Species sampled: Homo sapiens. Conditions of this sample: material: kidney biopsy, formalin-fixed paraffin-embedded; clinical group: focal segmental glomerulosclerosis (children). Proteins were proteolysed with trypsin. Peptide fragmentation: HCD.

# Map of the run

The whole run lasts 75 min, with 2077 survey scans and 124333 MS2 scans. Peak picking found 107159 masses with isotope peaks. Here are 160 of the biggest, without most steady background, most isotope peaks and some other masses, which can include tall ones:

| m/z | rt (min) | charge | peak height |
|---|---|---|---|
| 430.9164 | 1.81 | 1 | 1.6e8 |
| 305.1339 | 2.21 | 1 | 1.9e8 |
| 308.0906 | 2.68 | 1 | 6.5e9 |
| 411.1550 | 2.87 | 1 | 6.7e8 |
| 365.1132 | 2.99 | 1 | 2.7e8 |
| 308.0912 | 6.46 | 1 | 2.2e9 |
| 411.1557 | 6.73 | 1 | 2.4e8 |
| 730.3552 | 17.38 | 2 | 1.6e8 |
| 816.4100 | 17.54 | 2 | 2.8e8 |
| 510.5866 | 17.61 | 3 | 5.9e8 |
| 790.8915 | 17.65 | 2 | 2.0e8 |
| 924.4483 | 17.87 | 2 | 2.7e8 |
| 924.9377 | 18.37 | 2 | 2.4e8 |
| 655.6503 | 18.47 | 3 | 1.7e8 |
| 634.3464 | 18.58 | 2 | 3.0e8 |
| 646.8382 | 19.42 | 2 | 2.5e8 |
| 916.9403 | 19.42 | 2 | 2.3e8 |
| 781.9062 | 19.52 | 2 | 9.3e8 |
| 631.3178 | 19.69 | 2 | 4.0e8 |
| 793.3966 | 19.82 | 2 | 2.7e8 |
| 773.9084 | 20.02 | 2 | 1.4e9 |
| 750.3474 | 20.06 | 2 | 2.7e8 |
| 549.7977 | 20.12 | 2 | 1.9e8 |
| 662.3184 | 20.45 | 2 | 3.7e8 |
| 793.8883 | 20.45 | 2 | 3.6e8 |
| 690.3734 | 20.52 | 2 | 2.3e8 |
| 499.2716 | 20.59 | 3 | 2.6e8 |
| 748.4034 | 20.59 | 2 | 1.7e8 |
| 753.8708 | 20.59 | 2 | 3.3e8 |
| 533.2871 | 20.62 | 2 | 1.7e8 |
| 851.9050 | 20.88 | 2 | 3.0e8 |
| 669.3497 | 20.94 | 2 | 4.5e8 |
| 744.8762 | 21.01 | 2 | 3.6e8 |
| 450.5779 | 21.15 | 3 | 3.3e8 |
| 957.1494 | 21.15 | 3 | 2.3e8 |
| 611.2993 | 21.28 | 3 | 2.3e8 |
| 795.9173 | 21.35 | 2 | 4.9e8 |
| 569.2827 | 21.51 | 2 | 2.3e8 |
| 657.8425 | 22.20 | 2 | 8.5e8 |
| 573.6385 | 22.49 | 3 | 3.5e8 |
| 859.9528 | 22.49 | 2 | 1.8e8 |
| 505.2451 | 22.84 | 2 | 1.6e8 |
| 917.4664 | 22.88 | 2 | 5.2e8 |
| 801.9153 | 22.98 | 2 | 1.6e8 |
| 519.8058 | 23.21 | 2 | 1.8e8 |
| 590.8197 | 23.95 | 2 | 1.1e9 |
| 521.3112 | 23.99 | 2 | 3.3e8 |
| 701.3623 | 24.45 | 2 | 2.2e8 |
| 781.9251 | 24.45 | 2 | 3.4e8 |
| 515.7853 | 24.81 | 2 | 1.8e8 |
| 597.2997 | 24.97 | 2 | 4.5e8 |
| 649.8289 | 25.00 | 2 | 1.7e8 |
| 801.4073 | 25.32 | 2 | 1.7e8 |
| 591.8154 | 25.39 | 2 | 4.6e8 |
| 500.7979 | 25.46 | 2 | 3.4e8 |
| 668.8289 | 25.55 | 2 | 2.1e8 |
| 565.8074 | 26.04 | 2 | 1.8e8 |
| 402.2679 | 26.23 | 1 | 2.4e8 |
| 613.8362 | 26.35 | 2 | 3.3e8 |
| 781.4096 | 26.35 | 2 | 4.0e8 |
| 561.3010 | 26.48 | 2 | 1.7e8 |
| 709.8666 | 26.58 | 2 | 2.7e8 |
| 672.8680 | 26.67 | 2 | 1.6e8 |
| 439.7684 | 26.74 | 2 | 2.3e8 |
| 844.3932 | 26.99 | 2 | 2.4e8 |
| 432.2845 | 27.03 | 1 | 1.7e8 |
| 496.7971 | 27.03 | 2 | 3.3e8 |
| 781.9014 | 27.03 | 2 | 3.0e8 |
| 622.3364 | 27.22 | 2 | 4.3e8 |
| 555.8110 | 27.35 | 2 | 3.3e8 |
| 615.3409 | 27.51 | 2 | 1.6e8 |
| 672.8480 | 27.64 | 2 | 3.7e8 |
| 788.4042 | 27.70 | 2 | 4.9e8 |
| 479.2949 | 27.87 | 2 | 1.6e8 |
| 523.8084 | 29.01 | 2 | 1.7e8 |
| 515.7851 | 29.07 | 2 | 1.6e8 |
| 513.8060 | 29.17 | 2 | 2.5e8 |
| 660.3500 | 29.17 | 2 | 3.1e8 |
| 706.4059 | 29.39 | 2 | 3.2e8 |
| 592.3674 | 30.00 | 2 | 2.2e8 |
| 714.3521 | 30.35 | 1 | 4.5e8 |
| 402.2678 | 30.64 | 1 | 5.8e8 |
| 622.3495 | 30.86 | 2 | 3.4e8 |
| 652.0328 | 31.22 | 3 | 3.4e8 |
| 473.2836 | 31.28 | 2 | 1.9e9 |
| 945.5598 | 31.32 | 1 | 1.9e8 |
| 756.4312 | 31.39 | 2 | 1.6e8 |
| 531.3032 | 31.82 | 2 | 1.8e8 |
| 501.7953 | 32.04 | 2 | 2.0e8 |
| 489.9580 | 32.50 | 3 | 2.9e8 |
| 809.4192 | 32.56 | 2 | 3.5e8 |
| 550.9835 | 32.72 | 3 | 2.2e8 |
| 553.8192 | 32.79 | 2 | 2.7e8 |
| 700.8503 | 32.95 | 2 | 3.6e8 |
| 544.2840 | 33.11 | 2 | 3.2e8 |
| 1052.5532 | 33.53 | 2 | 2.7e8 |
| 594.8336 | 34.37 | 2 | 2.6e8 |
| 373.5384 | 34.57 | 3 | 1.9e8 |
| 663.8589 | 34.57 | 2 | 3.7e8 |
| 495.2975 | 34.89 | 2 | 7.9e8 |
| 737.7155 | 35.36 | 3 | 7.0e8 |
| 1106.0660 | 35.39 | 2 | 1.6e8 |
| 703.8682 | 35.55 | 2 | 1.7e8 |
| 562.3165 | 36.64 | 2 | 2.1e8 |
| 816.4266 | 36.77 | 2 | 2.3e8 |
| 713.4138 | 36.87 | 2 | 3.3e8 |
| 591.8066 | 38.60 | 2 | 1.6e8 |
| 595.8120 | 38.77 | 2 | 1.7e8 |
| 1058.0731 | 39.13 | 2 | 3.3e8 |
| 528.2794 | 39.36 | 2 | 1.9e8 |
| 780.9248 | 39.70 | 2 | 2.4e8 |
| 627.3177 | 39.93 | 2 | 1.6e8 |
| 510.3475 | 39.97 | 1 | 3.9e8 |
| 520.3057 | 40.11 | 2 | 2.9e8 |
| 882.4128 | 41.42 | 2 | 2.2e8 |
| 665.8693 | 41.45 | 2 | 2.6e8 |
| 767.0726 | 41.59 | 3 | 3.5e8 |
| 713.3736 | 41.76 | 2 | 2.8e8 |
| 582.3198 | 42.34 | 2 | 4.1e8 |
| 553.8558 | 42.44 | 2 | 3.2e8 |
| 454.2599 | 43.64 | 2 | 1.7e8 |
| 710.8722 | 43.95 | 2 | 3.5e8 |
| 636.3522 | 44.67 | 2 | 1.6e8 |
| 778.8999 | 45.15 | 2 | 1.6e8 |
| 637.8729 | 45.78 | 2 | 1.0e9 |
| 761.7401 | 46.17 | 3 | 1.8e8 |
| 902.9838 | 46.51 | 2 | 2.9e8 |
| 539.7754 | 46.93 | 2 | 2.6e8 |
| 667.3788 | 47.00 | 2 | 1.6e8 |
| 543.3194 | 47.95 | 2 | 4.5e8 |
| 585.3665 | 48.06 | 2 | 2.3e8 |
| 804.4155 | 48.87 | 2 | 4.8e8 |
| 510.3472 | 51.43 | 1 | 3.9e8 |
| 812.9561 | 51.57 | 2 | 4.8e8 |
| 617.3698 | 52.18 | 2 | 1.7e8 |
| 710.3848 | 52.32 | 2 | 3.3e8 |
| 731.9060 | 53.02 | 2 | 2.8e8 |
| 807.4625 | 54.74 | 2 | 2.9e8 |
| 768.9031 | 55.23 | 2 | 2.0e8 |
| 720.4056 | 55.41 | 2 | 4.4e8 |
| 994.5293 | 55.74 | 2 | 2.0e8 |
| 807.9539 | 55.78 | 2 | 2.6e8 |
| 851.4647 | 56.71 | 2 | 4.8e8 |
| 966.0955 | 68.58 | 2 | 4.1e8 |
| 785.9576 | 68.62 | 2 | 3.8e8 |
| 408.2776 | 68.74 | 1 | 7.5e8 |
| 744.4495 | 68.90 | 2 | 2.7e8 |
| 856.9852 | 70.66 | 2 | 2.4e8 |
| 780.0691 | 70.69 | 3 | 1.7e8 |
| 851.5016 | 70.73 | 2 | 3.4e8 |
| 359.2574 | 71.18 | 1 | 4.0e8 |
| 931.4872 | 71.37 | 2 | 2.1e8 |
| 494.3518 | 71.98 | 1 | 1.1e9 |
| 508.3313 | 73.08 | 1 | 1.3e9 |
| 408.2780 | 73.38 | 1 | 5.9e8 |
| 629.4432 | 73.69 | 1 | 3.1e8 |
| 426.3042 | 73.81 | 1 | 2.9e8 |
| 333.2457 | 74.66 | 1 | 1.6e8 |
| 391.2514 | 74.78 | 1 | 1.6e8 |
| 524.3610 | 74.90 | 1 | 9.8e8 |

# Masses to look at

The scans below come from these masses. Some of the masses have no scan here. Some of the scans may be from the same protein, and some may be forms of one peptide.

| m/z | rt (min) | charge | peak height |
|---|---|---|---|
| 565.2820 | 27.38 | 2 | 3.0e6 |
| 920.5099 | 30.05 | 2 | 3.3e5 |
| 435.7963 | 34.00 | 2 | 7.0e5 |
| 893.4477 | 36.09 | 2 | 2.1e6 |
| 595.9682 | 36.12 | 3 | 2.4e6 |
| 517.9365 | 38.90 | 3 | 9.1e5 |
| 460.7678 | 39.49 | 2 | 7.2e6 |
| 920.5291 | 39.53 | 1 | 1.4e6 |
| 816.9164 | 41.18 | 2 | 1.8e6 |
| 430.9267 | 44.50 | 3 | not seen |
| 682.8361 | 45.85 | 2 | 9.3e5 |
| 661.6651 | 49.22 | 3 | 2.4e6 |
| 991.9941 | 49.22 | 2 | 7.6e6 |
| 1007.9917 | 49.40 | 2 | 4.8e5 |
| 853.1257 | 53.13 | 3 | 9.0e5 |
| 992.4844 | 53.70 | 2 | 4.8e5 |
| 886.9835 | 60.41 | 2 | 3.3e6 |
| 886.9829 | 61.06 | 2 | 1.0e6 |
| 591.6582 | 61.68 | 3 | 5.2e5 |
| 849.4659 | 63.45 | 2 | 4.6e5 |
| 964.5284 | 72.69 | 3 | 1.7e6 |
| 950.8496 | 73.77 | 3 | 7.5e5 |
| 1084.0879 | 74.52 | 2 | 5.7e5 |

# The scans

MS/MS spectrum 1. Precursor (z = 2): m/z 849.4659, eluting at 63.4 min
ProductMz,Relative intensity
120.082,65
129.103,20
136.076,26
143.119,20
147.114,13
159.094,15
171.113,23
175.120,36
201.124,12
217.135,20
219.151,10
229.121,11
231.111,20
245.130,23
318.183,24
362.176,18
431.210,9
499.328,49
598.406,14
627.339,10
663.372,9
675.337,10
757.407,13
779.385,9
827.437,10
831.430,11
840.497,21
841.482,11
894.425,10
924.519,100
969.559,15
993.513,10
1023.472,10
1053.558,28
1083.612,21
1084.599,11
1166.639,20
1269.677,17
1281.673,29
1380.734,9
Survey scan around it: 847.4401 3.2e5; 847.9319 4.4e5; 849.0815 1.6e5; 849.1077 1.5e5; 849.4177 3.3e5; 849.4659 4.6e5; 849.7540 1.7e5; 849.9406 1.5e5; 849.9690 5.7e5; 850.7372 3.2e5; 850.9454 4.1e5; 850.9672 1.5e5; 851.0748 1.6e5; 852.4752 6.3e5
Fragment annotation: 175.12: y1; 627.34: y5; 924.52: y8; 1053.56: y9; 1166.64: y10; 1380.73: y12; 171.11: b2; 318.18: b3; 1281.67: b12; 143.12: a2; 201.12: int. TV; 120.08: Imm-F
Proposed peptide: AVFVDLEPTVID[-18.0106]EIR (likely); else AVFVDLEPTVIDE[-18.0106]IR (long shot)
The fragments leave the site open.

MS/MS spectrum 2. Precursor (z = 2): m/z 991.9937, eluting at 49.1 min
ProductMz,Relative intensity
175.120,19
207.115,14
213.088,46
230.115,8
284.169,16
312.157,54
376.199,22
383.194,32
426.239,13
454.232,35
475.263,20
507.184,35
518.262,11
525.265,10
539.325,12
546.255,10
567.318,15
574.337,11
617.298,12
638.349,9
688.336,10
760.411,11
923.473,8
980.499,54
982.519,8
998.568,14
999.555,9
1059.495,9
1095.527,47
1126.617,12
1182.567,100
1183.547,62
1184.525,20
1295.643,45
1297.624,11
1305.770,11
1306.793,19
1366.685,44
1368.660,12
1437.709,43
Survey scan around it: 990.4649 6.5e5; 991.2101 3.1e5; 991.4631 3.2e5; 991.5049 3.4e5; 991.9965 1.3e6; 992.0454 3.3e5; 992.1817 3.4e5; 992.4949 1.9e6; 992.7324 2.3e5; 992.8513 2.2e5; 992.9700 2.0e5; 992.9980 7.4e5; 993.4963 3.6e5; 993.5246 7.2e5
Fragment annotation: 175.12: y1; 376.20: y3; 475.26: y4; 574.34: y5; 760.41: y6; 923.47: y7; 980.50: y8; 1095.53: y9; 1182.57: y10; 1295.64: y11; 1366.69: y12; 1437.71: y13; 546.26: b5; 617.30: b6; 688.34: b7; 207.12: a2; 518.26: a5; 213.09: int. PD; 312.16: int. PDV; 383.19: int. PDVA; 454.23: int. PDVAA; 567.32: int. PDVAAL
Proposed peptide: AYPDVAALSDGYWVVSNR (near certain)

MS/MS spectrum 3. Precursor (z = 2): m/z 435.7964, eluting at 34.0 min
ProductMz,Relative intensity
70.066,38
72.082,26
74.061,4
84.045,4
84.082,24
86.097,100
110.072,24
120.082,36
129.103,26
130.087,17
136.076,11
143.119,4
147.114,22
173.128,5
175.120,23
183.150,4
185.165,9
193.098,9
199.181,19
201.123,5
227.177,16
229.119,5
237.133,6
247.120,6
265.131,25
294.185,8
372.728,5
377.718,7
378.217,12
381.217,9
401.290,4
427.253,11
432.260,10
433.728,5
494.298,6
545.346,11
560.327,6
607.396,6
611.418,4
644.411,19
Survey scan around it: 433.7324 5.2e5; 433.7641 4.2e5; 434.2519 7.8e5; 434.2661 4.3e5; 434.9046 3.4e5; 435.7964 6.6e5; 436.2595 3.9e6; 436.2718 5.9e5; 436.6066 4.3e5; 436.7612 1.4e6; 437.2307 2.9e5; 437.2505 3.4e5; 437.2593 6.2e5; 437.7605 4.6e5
Fragment annotation: 147.11: y1; 545.35: y4; 644.41: y5; 227.18: b2; 129.10: y1-H2O; 130.09: y1-NH3; 199.18: a2; 72.08: Imm-V; 84.08: Imm-K-NH3; 86.10: Imm-L/I
Proposed peptide: ILVKNK[+27.9949]K (toss-up); else ILVK[+27.9949]NKK (long shot); else ILVIGLSR (long shot)

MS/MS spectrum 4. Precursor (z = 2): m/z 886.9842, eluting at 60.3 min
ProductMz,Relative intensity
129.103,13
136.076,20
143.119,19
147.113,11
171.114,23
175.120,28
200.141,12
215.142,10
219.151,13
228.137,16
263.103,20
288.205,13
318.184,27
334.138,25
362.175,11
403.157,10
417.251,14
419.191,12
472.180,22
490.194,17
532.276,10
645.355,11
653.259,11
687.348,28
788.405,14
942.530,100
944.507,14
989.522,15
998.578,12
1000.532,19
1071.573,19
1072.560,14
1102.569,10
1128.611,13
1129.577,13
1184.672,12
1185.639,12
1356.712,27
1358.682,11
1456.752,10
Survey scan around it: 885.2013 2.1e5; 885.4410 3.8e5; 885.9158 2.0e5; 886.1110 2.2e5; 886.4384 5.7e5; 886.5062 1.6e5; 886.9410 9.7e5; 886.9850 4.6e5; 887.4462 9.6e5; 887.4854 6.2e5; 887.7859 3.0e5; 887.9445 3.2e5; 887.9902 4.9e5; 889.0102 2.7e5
Fragment annotation: no assignments
Proposed peptide: no confident match

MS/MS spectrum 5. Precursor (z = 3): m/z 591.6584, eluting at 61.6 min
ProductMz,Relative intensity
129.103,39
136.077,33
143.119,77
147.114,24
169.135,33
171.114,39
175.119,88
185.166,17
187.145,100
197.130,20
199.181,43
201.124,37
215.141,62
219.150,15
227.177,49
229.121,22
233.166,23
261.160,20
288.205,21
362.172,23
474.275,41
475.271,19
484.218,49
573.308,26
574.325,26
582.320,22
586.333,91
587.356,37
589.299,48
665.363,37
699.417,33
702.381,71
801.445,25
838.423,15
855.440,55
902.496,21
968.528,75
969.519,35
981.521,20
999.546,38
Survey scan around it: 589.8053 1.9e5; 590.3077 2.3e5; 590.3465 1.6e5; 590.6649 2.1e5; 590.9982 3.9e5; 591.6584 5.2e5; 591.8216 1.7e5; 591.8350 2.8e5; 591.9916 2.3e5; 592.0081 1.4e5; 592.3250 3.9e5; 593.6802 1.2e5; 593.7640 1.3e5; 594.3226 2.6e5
Fragment annotation: 175.12: y1; 288.21: y2; 474.28: y3; 589.30: y4; 702.38: y5; 801.45: y6; 902.50: y7; 999.55: y8; 171.11: b2; 229.12: y3-NH3^2; 981.52: y8-H2O; 143.12: a2; 362.17: int. FVD
Proposed peptide: AVFVDLEPTVIDE[+57.0215]IR (likely)

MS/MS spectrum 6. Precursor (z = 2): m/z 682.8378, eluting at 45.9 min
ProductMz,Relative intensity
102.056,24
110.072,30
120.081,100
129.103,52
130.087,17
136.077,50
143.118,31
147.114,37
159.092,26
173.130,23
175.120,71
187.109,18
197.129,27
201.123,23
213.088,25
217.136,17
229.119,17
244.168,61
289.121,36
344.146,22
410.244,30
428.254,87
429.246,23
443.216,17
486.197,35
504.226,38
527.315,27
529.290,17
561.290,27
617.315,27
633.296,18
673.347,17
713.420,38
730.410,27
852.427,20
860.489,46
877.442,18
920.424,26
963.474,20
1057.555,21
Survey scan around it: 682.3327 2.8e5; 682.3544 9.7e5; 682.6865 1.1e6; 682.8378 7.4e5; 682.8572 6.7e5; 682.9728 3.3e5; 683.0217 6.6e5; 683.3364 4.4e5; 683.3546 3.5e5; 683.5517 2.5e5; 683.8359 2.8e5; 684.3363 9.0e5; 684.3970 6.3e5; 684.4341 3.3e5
Fragment annotation: 175.12: y1; 617.32: y5; 730.41: y6; 877.44: y7; 561.29: y9^2; 529.29: y9-CH4SO^2; 102.06: a1; 443.22: int. LEAE; 120.08: Imm-F
Proposed peptide: ENPFM[+15.9949]LLEAER (near certain)

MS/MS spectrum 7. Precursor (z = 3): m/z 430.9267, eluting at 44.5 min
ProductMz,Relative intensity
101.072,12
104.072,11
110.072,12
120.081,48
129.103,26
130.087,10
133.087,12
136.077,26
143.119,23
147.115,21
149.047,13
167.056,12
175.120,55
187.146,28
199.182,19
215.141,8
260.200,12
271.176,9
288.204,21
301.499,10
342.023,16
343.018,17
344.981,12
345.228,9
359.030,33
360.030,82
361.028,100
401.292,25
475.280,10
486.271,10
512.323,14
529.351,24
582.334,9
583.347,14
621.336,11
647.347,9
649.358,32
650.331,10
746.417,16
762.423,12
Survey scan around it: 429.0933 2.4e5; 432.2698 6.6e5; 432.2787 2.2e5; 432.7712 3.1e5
Fragment annotation: 175.12: y1; 288.20: y2; 401.29: y3; 529.35: y4; 215.14: b2; 486.27: b4; 762.42: b6; 271.18: y2-NH3; 512.32: y4-NH3; 187.15: a2; 101.07: Imm-Q; 136.08: Imm-Y
Proposed peptide: TLRDYLQLLR (near certain)

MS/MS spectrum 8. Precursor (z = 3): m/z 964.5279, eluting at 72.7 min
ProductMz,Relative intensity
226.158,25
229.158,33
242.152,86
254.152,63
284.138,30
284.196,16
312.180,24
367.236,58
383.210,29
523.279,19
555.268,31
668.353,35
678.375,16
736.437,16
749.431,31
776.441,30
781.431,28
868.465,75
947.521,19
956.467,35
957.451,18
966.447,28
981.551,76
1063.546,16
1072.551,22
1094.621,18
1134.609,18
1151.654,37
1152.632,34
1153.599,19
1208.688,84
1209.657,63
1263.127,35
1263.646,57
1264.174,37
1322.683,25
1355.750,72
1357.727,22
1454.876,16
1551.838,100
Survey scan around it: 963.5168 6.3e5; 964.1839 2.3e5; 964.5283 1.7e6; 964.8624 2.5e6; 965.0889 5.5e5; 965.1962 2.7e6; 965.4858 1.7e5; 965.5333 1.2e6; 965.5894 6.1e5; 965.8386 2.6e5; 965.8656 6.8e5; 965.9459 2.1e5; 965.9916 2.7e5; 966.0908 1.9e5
Fragment annotation: 312.18: y2; 555.27: y4; 668.35: y5; 781.43: y6; 868.47: y7; 981.55: y8; 1094.62: y9; 1151.65: y10; 1208.69: y11; 1355.75: y12; 678.38: y12^2; 776.44: y14^2; 254.15: b2; 367.24: b3; 749.43: b6; 1063.55: b10-H2O; 1134.61: b11-H2O; 1322.68: b13-H2O; 226.16: a2; 284.20: int. GIL; 383.21: int. PWV
Proposed peptide: [+57.0215]-VPIPWVSGTSASTPVFGGILSLINEHR (likely)

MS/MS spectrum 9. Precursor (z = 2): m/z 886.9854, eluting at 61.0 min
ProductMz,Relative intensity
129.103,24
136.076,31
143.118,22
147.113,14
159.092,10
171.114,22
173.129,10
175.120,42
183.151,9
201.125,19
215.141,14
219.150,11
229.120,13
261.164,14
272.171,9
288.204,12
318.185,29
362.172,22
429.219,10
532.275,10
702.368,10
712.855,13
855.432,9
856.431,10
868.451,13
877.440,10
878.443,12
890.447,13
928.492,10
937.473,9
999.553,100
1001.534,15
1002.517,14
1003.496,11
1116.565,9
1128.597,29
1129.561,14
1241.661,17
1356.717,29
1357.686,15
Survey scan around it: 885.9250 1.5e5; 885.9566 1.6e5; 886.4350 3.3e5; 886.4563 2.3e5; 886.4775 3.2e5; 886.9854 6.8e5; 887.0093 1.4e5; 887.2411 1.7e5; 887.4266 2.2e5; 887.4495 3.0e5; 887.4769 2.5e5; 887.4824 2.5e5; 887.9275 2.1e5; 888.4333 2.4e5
Fragment annotation: 175.12: y1; 288.20: y2; 702.37: y5; 999.55: y8; 1128.60: y9; 1241.66: y10; 1356.72: y11; 171.11: b2; 318.19: b3; 532.28: b5; 143.12: a2; 173.13: int. TV-CO; 201.13: int. TV; 229.12: int. DL; 362.17: int. FVD
Proposed peptide: AVFVDLEPTVIDE[+57.0215]IR (toss-up); else AVFVDLEPTVID[+57.0215]EIR (long shot)
The fragments leave the site open.

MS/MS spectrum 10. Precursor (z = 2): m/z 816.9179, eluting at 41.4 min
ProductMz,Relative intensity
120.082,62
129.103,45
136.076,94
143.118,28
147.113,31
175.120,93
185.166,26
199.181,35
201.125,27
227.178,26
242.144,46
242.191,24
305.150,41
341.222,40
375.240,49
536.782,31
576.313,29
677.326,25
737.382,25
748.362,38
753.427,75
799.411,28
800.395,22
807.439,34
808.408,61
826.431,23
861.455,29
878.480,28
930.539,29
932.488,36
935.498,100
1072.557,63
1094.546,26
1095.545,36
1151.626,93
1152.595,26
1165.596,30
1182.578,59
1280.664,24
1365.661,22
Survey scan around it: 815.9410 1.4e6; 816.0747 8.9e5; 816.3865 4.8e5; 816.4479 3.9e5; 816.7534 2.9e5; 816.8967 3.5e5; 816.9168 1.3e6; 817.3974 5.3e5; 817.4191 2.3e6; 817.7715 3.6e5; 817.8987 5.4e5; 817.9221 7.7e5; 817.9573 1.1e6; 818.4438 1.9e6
Fragment annotation: 175.12: y1; 375.24: y3; 807.44: y7; 878.48: y8; 935.50: y9; 1072.56: y10; 536.78: y10^2; 305.15: b2; 861.46: y8-NH3; 201.13: int. VT; 120.08: Imm-F; 136.08: Imm-Y
Proposed peptide: [+27.9949]-LYQQHGAGLFDVTR (likely)

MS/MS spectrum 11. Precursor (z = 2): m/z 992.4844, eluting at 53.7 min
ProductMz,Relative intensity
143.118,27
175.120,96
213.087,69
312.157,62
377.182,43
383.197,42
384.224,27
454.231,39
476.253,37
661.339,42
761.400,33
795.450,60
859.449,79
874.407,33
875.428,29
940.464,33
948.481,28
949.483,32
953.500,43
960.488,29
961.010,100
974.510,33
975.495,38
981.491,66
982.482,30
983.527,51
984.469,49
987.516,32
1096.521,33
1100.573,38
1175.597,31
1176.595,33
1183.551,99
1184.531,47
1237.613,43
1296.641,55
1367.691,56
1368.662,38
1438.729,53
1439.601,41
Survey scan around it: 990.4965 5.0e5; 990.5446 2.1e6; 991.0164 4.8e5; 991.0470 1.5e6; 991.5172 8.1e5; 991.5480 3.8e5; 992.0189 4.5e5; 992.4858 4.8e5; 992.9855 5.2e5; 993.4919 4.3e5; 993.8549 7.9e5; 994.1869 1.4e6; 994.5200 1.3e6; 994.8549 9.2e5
Compared with scan 2, this peptide measures about 0.98 Da heavier. Recurring here: scan 2's y1. Moved by the same mass: scan 2's y3 to 377.18, y4 to 476.25, y6 to 761.40, y8 to 981.49, y9 to 1096.52.
Fragment annotation: 175.12: y1; 377.18: y3; 476.25: y4; 761.40: y6; 981.49: y8; 1096.52: y9; 1183.55: y10; 1296.64: y11; 1367.69: y12; 1438.73: y13; 875.43: y16^2; 312.16: int. PDV; 383.20: int. PDVA; 454.23: int. PDVAA
Proposed peptide: AYPDVAALSDGYWVVSN[+0.9840]R (near certain)

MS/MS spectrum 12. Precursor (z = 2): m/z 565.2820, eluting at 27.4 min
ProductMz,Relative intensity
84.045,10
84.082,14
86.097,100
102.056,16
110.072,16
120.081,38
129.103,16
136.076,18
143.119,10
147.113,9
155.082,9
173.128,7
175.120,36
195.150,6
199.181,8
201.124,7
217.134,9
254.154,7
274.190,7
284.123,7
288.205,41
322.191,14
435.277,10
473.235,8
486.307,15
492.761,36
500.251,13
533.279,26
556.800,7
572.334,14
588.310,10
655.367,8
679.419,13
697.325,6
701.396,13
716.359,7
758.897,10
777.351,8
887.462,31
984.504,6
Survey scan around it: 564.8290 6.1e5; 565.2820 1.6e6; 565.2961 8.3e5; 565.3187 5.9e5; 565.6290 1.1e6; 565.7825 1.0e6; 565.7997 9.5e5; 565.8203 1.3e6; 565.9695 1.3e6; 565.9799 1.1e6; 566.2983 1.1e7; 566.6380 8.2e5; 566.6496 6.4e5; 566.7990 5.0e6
Fragment annotation: 175.12: y1; 322.19: y2; 435.28: y3; 572.33: y4; 655.37: y5-CH4SO; 84.05: a1; 254.15: a3; 533.28: prec-CH4SO^2; 86.10: Imm-L/I; 102.06: Imm-E; 110.07: Imm-H; 120.08: Imm-F
Proposed peptide: [-17.0265]-QGIEM[+15.9949]HLFR (near certain)

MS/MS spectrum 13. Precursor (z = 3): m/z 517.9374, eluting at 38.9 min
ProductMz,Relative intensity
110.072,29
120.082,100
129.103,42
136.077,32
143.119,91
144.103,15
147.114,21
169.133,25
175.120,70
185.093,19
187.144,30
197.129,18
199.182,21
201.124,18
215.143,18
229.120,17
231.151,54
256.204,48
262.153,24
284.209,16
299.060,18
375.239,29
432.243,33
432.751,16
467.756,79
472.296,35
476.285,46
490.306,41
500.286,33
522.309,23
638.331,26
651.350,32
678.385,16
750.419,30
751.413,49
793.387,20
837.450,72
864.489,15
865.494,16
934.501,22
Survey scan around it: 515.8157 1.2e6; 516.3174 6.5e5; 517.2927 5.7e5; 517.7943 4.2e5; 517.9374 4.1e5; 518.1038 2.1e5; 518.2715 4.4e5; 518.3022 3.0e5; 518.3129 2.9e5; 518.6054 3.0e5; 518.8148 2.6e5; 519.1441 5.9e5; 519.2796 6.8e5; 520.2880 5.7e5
Fragment annotation: 175.12: y1; 262.15: y2; 375.24: y3; 476.29: y4; 215.14: b2; 197.13: b2-H2O; 187.14: a2; 110.07: Imm-H; 120.08: Imm-F; 136.08: Imm-Y
Proposed peptide: LTIHYEN[+0.9840]GFTISR (toss-up)

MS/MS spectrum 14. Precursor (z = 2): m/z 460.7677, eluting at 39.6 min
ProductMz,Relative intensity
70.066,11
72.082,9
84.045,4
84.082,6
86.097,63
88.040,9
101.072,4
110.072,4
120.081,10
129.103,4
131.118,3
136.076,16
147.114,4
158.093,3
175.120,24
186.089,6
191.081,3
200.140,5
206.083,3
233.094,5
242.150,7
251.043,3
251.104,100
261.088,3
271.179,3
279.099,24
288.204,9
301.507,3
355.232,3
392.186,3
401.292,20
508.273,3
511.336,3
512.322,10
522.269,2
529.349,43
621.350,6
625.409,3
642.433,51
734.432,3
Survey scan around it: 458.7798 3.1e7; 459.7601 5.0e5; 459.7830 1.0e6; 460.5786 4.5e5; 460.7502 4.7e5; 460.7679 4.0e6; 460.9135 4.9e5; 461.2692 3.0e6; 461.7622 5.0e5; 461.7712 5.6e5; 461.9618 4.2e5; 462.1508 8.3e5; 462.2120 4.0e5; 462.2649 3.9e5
Against scan 7, this peptide measures about 370.24 Da lighter. Recurring here: that scan's y1, y2, y3 and y4. Shifted by that mass: scan 7's b6 to 392.19 (b3 here).
Fragment annotation: 175.12: y1; 288.20: y2; 401.29: y3; 529.35: y4; 642.43: y5; 279.10: b2; 392.19: b3; 158.09: y1-NH3; 271.18: y2-NH3; 511.34: y4-H2O; 512.32: y4-NH3; 625.41: y5-NH3; 261.09: b2-H2O; 88.04: a1; 251.10: a2; 242.15: int. LQ; 84.05: Imm-Q-NH3; 86.10: Imm-L/I; 101.07: Imm-Q; 136.08: Imm-Y
Proposed peptide: DYLQLLR (near certain)

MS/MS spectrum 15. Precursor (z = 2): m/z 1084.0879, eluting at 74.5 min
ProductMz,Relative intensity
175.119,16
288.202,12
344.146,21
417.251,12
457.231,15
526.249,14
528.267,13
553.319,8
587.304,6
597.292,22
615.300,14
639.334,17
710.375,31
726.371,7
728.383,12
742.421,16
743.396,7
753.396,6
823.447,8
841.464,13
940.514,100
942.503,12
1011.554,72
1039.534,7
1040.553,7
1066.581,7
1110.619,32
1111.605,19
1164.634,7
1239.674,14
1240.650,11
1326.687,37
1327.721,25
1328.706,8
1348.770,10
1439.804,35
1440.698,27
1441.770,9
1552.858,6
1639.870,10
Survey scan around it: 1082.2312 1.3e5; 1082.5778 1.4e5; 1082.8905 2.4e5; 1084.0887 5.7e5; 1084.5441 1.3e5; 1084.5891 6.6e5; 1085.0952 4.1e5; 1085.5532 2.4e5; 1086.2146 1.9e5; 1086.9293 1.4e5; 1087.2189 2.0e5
Fragment annotation: 175.12: y1; 288.20: y2; 417.25: y3; 742.42: y6; 940.51: y8; 1011.55: y9; 1110.62: y10; 1239.67: y11; 1326.69: y12; 1552.86: y14; 1639.87: y15; 344.15: b3; 457.23: b4; 528.27: b5; 615.30: b6; 728.38: b7; 841.46: b8; 597.29: b6-H2O; 710.38: b7-H2O; 823.45: b8-H2O; 1039.53: b10-H2O; 587.30: a6
Proposed peptide: DDLIASILSEVAPTPLDELR (near certain)

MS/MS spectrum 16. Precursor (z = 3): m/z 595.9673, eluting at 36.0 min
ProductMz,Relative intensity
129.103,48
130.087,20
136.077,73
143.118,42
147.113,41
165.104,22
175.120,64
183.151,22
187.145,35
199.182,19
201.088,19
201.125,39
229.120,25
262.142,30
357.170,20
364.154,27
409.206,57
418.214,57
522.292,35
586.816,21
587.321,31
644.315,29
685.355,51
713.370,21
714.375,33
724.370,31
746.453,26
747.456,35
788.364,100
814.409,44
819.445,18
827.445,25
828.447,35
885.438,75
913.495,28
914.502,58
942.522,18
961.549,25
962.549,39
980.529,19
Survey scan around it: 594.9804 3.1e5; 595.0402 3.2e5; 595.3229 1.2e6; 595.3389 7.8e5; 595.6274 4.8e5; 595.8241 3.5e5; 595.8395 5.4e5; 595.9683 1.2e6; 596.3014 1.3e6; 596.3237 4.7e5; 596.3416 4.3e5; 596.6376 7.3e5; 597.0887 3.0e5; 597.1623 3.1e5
Fragment annotation: 147.11: y1; 262.14: y2; 409.21: y3; 522.29: y4; 685.36: y5; 814.41: y6; 885.44: y7; 418.21: b4; 644.32: b6; 788.36: b8; 129.10: y1-H2O; 130.09: y1-NH3; 357.17: b7-H2O^2; 724.37: b8-CH4SO; 201.09: int. AE; 364.15: int. AEY; 136.08: Imm-Y
Proposed peptide: K[+14.0157]M[+15.9949]GAPESGLAEYLFDK (very likely)

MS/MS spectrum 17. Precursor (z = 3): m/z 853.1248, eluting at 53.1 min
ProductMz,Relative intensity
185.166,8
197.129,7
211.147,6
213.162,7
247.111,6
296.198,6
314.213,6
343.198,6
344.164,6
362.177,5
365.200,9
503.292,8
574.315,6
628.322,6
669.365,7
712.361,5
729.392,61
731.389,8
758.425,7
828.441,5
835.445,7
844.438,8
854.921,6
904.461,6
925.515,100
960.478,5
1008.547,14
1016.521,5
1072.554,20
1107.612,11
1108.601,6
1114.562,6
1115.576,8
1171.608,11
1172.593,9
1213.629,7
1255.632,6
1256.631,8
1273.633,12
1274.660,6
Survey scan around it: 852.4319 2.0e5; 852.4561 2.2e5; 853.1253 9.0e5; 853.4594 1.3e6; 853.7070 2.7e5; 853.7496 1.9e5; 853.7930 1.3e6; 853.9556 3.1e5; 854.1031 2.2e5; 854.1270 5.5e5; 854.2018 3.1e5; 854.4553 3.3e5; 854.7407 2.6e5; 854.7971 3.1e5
Fragment annotation: 503.29: y4; 729.39: y6; 365.20: y6^2; 925.52: y8; 1072.55: y9; 1171.61: y10; 213.16: b2; 314.21: b3; 1115.58: b10; 1273.63: b12; 712.36: y6-NH3; 1008.55: y9-CH4SO; 1213.63: y22-H2O^2; 296.20: b3-H2O; 1255.63: b12-H2O; 1256.63: b12-NH3; 185.17: a2; 197.13: int. PV; 247.11: int. VM[+15.9949]; 344.16: int. VM[+15.9949]P; 362.18: int. TIM[+15.9949]
Proposed peptide: LVTIM[+15.9949]LANNETGIVM[+15.9949]PVPEISQR (very likely)

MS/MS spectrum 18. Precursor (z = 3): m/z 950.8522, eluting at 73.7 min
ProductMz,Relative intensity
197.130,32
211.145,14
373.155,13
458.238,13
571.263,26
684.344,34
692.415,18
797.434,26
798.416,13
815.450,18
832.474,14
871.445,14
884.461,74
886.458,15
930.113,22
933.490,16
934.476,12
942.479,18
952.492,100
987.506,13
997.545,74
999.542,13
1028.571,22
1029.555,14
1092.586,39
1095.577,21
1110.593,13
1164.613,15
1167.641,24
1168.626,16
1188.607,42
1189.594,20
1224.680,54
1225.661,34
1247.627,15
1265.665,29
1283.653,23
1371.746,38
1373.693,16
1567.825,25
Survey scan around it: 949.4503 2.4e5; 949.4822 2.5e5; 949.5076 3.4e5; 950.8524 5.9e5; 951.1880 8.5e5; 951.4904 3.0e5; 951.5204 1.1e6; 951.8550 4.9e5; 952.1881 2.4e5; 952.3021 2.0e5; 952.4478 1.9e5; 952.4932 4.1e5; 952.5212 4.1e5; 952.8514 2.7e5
Fragment annotation: 571.26: y4; 684.34: y5; 797.43: y6; 884.46: y7; 997.55: y8; 1167.64: y10; 1224.68: y11; 1371.75: y12; 197.13: b2; 692.42: b6; 1095.58: b11; 1283.65: b13; 1164.61: b12-H2O; 1265.67: b13-H2O; 211.15: int. PI; 458.24: int. PVFGG
Proposed peptide: VPIPWVSGTSASTPVFGGILSLINEH[+15.9949]R (long shot)

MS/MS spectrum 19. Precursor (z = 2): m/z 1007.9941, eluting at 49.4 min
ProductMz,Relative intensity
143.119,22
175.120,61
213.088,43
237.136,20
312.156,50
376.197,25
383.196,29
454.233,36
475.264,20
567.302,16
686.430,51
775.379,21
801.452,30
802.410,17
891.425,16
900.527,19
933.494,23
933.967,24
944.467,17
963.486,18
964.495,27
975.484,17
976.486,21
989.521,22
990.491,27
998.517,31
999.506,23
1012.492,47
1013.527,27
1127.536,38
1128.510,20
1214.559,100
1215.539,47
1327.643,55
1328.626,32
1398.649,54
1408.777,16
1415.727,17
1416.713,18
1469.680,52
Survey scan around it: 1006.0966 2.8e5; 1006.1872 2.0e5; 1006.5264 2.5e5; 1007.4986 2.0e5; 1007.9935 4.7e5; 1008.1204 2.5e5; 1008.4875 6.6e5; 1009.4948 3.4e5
Fragment annotation: 175.12: y1; 376.20: y3; 475.26: y4; 1012.49: y8; 1127.54: y9; 1214.56: y10; 1327.64: y11; 1398.65: y12; 1469.68: y13; 775.38: y6-NH3; 312.16: int. PDV; 383.20: int. PDVA; 454.23: int. PDVAA
Proposed peptide: AYPDVAALSDGYW[+31.9898]VVSNR (toss-up)

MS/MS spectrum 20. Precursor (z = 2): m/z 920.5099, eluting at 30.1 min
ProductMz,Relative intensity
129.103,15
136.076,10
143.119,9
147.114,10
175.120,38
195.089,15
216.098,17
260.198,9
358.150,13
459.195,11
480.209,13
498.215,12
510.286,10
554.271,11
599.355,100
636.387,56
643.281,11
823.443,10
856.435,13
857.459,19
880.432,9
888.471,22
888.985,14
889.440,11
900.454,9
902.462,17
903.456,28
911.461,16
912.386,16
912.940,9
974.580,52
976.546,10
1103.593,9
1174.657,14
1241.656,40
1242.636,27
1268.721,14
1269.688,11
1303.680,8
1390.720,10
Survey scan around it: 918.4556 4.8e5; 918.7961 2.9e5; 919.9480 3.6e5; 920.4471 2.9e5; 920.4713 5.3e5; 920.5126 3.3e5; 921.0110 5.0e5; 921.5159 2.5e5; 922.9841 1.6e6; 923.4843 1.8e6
Fragment annotation: 175.12: y1; 599.36: y5; 1268.72: y11; 195.09: b2; 358.15: b3; 459.20: b4; 900.45: b8; 1241.66: b11; 554.27: b5-H2O; 136.08: Imm-Y
Proposed peptide: GHYTIGK[+14.0157]EIIDPVLDR (long shot); else GHYTIGKE[+14.0157]IIDPVLDR (long shot)
The fragments leave the site open.

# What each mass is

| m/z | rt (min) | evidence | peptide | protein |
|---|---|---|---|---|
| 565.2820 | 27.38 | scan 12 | [-17.0265]-QGIEM[+15.9949]HLFR | SNTB2 |
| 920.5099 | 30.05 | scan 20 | GHYTIGK[+14.0157]EIIDPVLDR (only a guess) | TUBA4A, if the peptide is right |
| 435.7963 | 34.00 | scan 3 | ILVKNK[+27.9949]K (only a guess) | PLCB3 (or a close relative), if the peptide is right |
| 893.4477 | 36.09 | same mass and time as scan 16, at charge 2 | K[+14.0157]M[+15.9949]GAPESGLAEYLFDK | FTH1 |
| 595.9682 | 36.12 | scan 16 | K[+14.0157]M[+15.9949]GAPESGLAEYLFDK | FTH1 |
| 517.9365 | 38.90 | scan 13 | LTIHYEN[+0.9840]GFTISR (uncertain) | SNTB2, if the peptide is right |
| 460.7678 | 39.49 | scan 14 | DYLQLLR | SLC35A4 |
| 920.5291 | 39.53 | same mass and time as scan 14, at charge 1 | DYLQLLR | SLC35A4 |
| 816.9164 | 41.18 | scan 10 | [+27.9949]-LYQQHGAGLFDVTR (uncertain) | TPP1, if the peptide is right |
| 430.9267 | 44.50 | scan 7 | TLRDYLQLLR | SLC35A4 |
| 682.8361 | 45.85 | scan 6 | ENPFM[+15.9949]LLEAER | TPRN |
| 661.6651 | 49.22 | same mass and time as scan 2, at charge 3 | AYPDVAALSDGYWVVSNR | TPP1 |
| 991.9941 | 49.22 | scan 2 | AYPDVAALSDGYWVVSNR | TPP1 |
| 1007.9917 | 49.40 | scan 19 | AYPDVAALSDGYW[+31.9898]VVSNR (only a guess) | TPP1, if the peptide is right |
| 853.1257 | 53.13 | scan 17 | LVTIM[+15.9949]LANNETGIVM[+15.9949]PVPEISQR | SCLY |
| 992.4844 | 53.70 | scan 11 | AYPDVAALSDGYWVVSN[+0.9840]R | TPP1 |
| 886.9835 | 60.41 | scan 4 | no label | - |
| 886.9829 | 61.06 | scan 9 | AVFVDLEPTVIDE[+57.0215]IR (only a guess) | TUBA4A, if the peptide is right |
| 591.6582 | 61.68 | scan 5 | AVFVDLEPTVIDE[+57.0215]IR (uncertain) | TUBA4A, if the peptide is right |
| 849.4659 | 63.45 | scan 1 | AVFVDLEPTVID[-18.0106]EIR (site uncertain) | TUBA4A |
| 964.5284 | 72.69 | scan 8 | [+57.0215]-VPIPWVSGTSASTPVFGGILSLINEHR (uncertain) | TPP1, if the peptide is right |
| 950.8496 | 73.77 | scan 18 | VPIPWVSGTSASTPVFGGILSLINEH[+15.9949]R (only a guess) | TPP1, if the peptide is right |
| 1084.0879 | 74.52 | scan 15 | DDLIASILSEVAPTPLDELR | PLCB3 |

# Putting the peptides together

- Scans 7 and 14: 2 peptides of SLC35A4 upstream open reading frame protein (SLC35A4, L0R6Q1). These scans cover residues 90-99 of its 103 residues.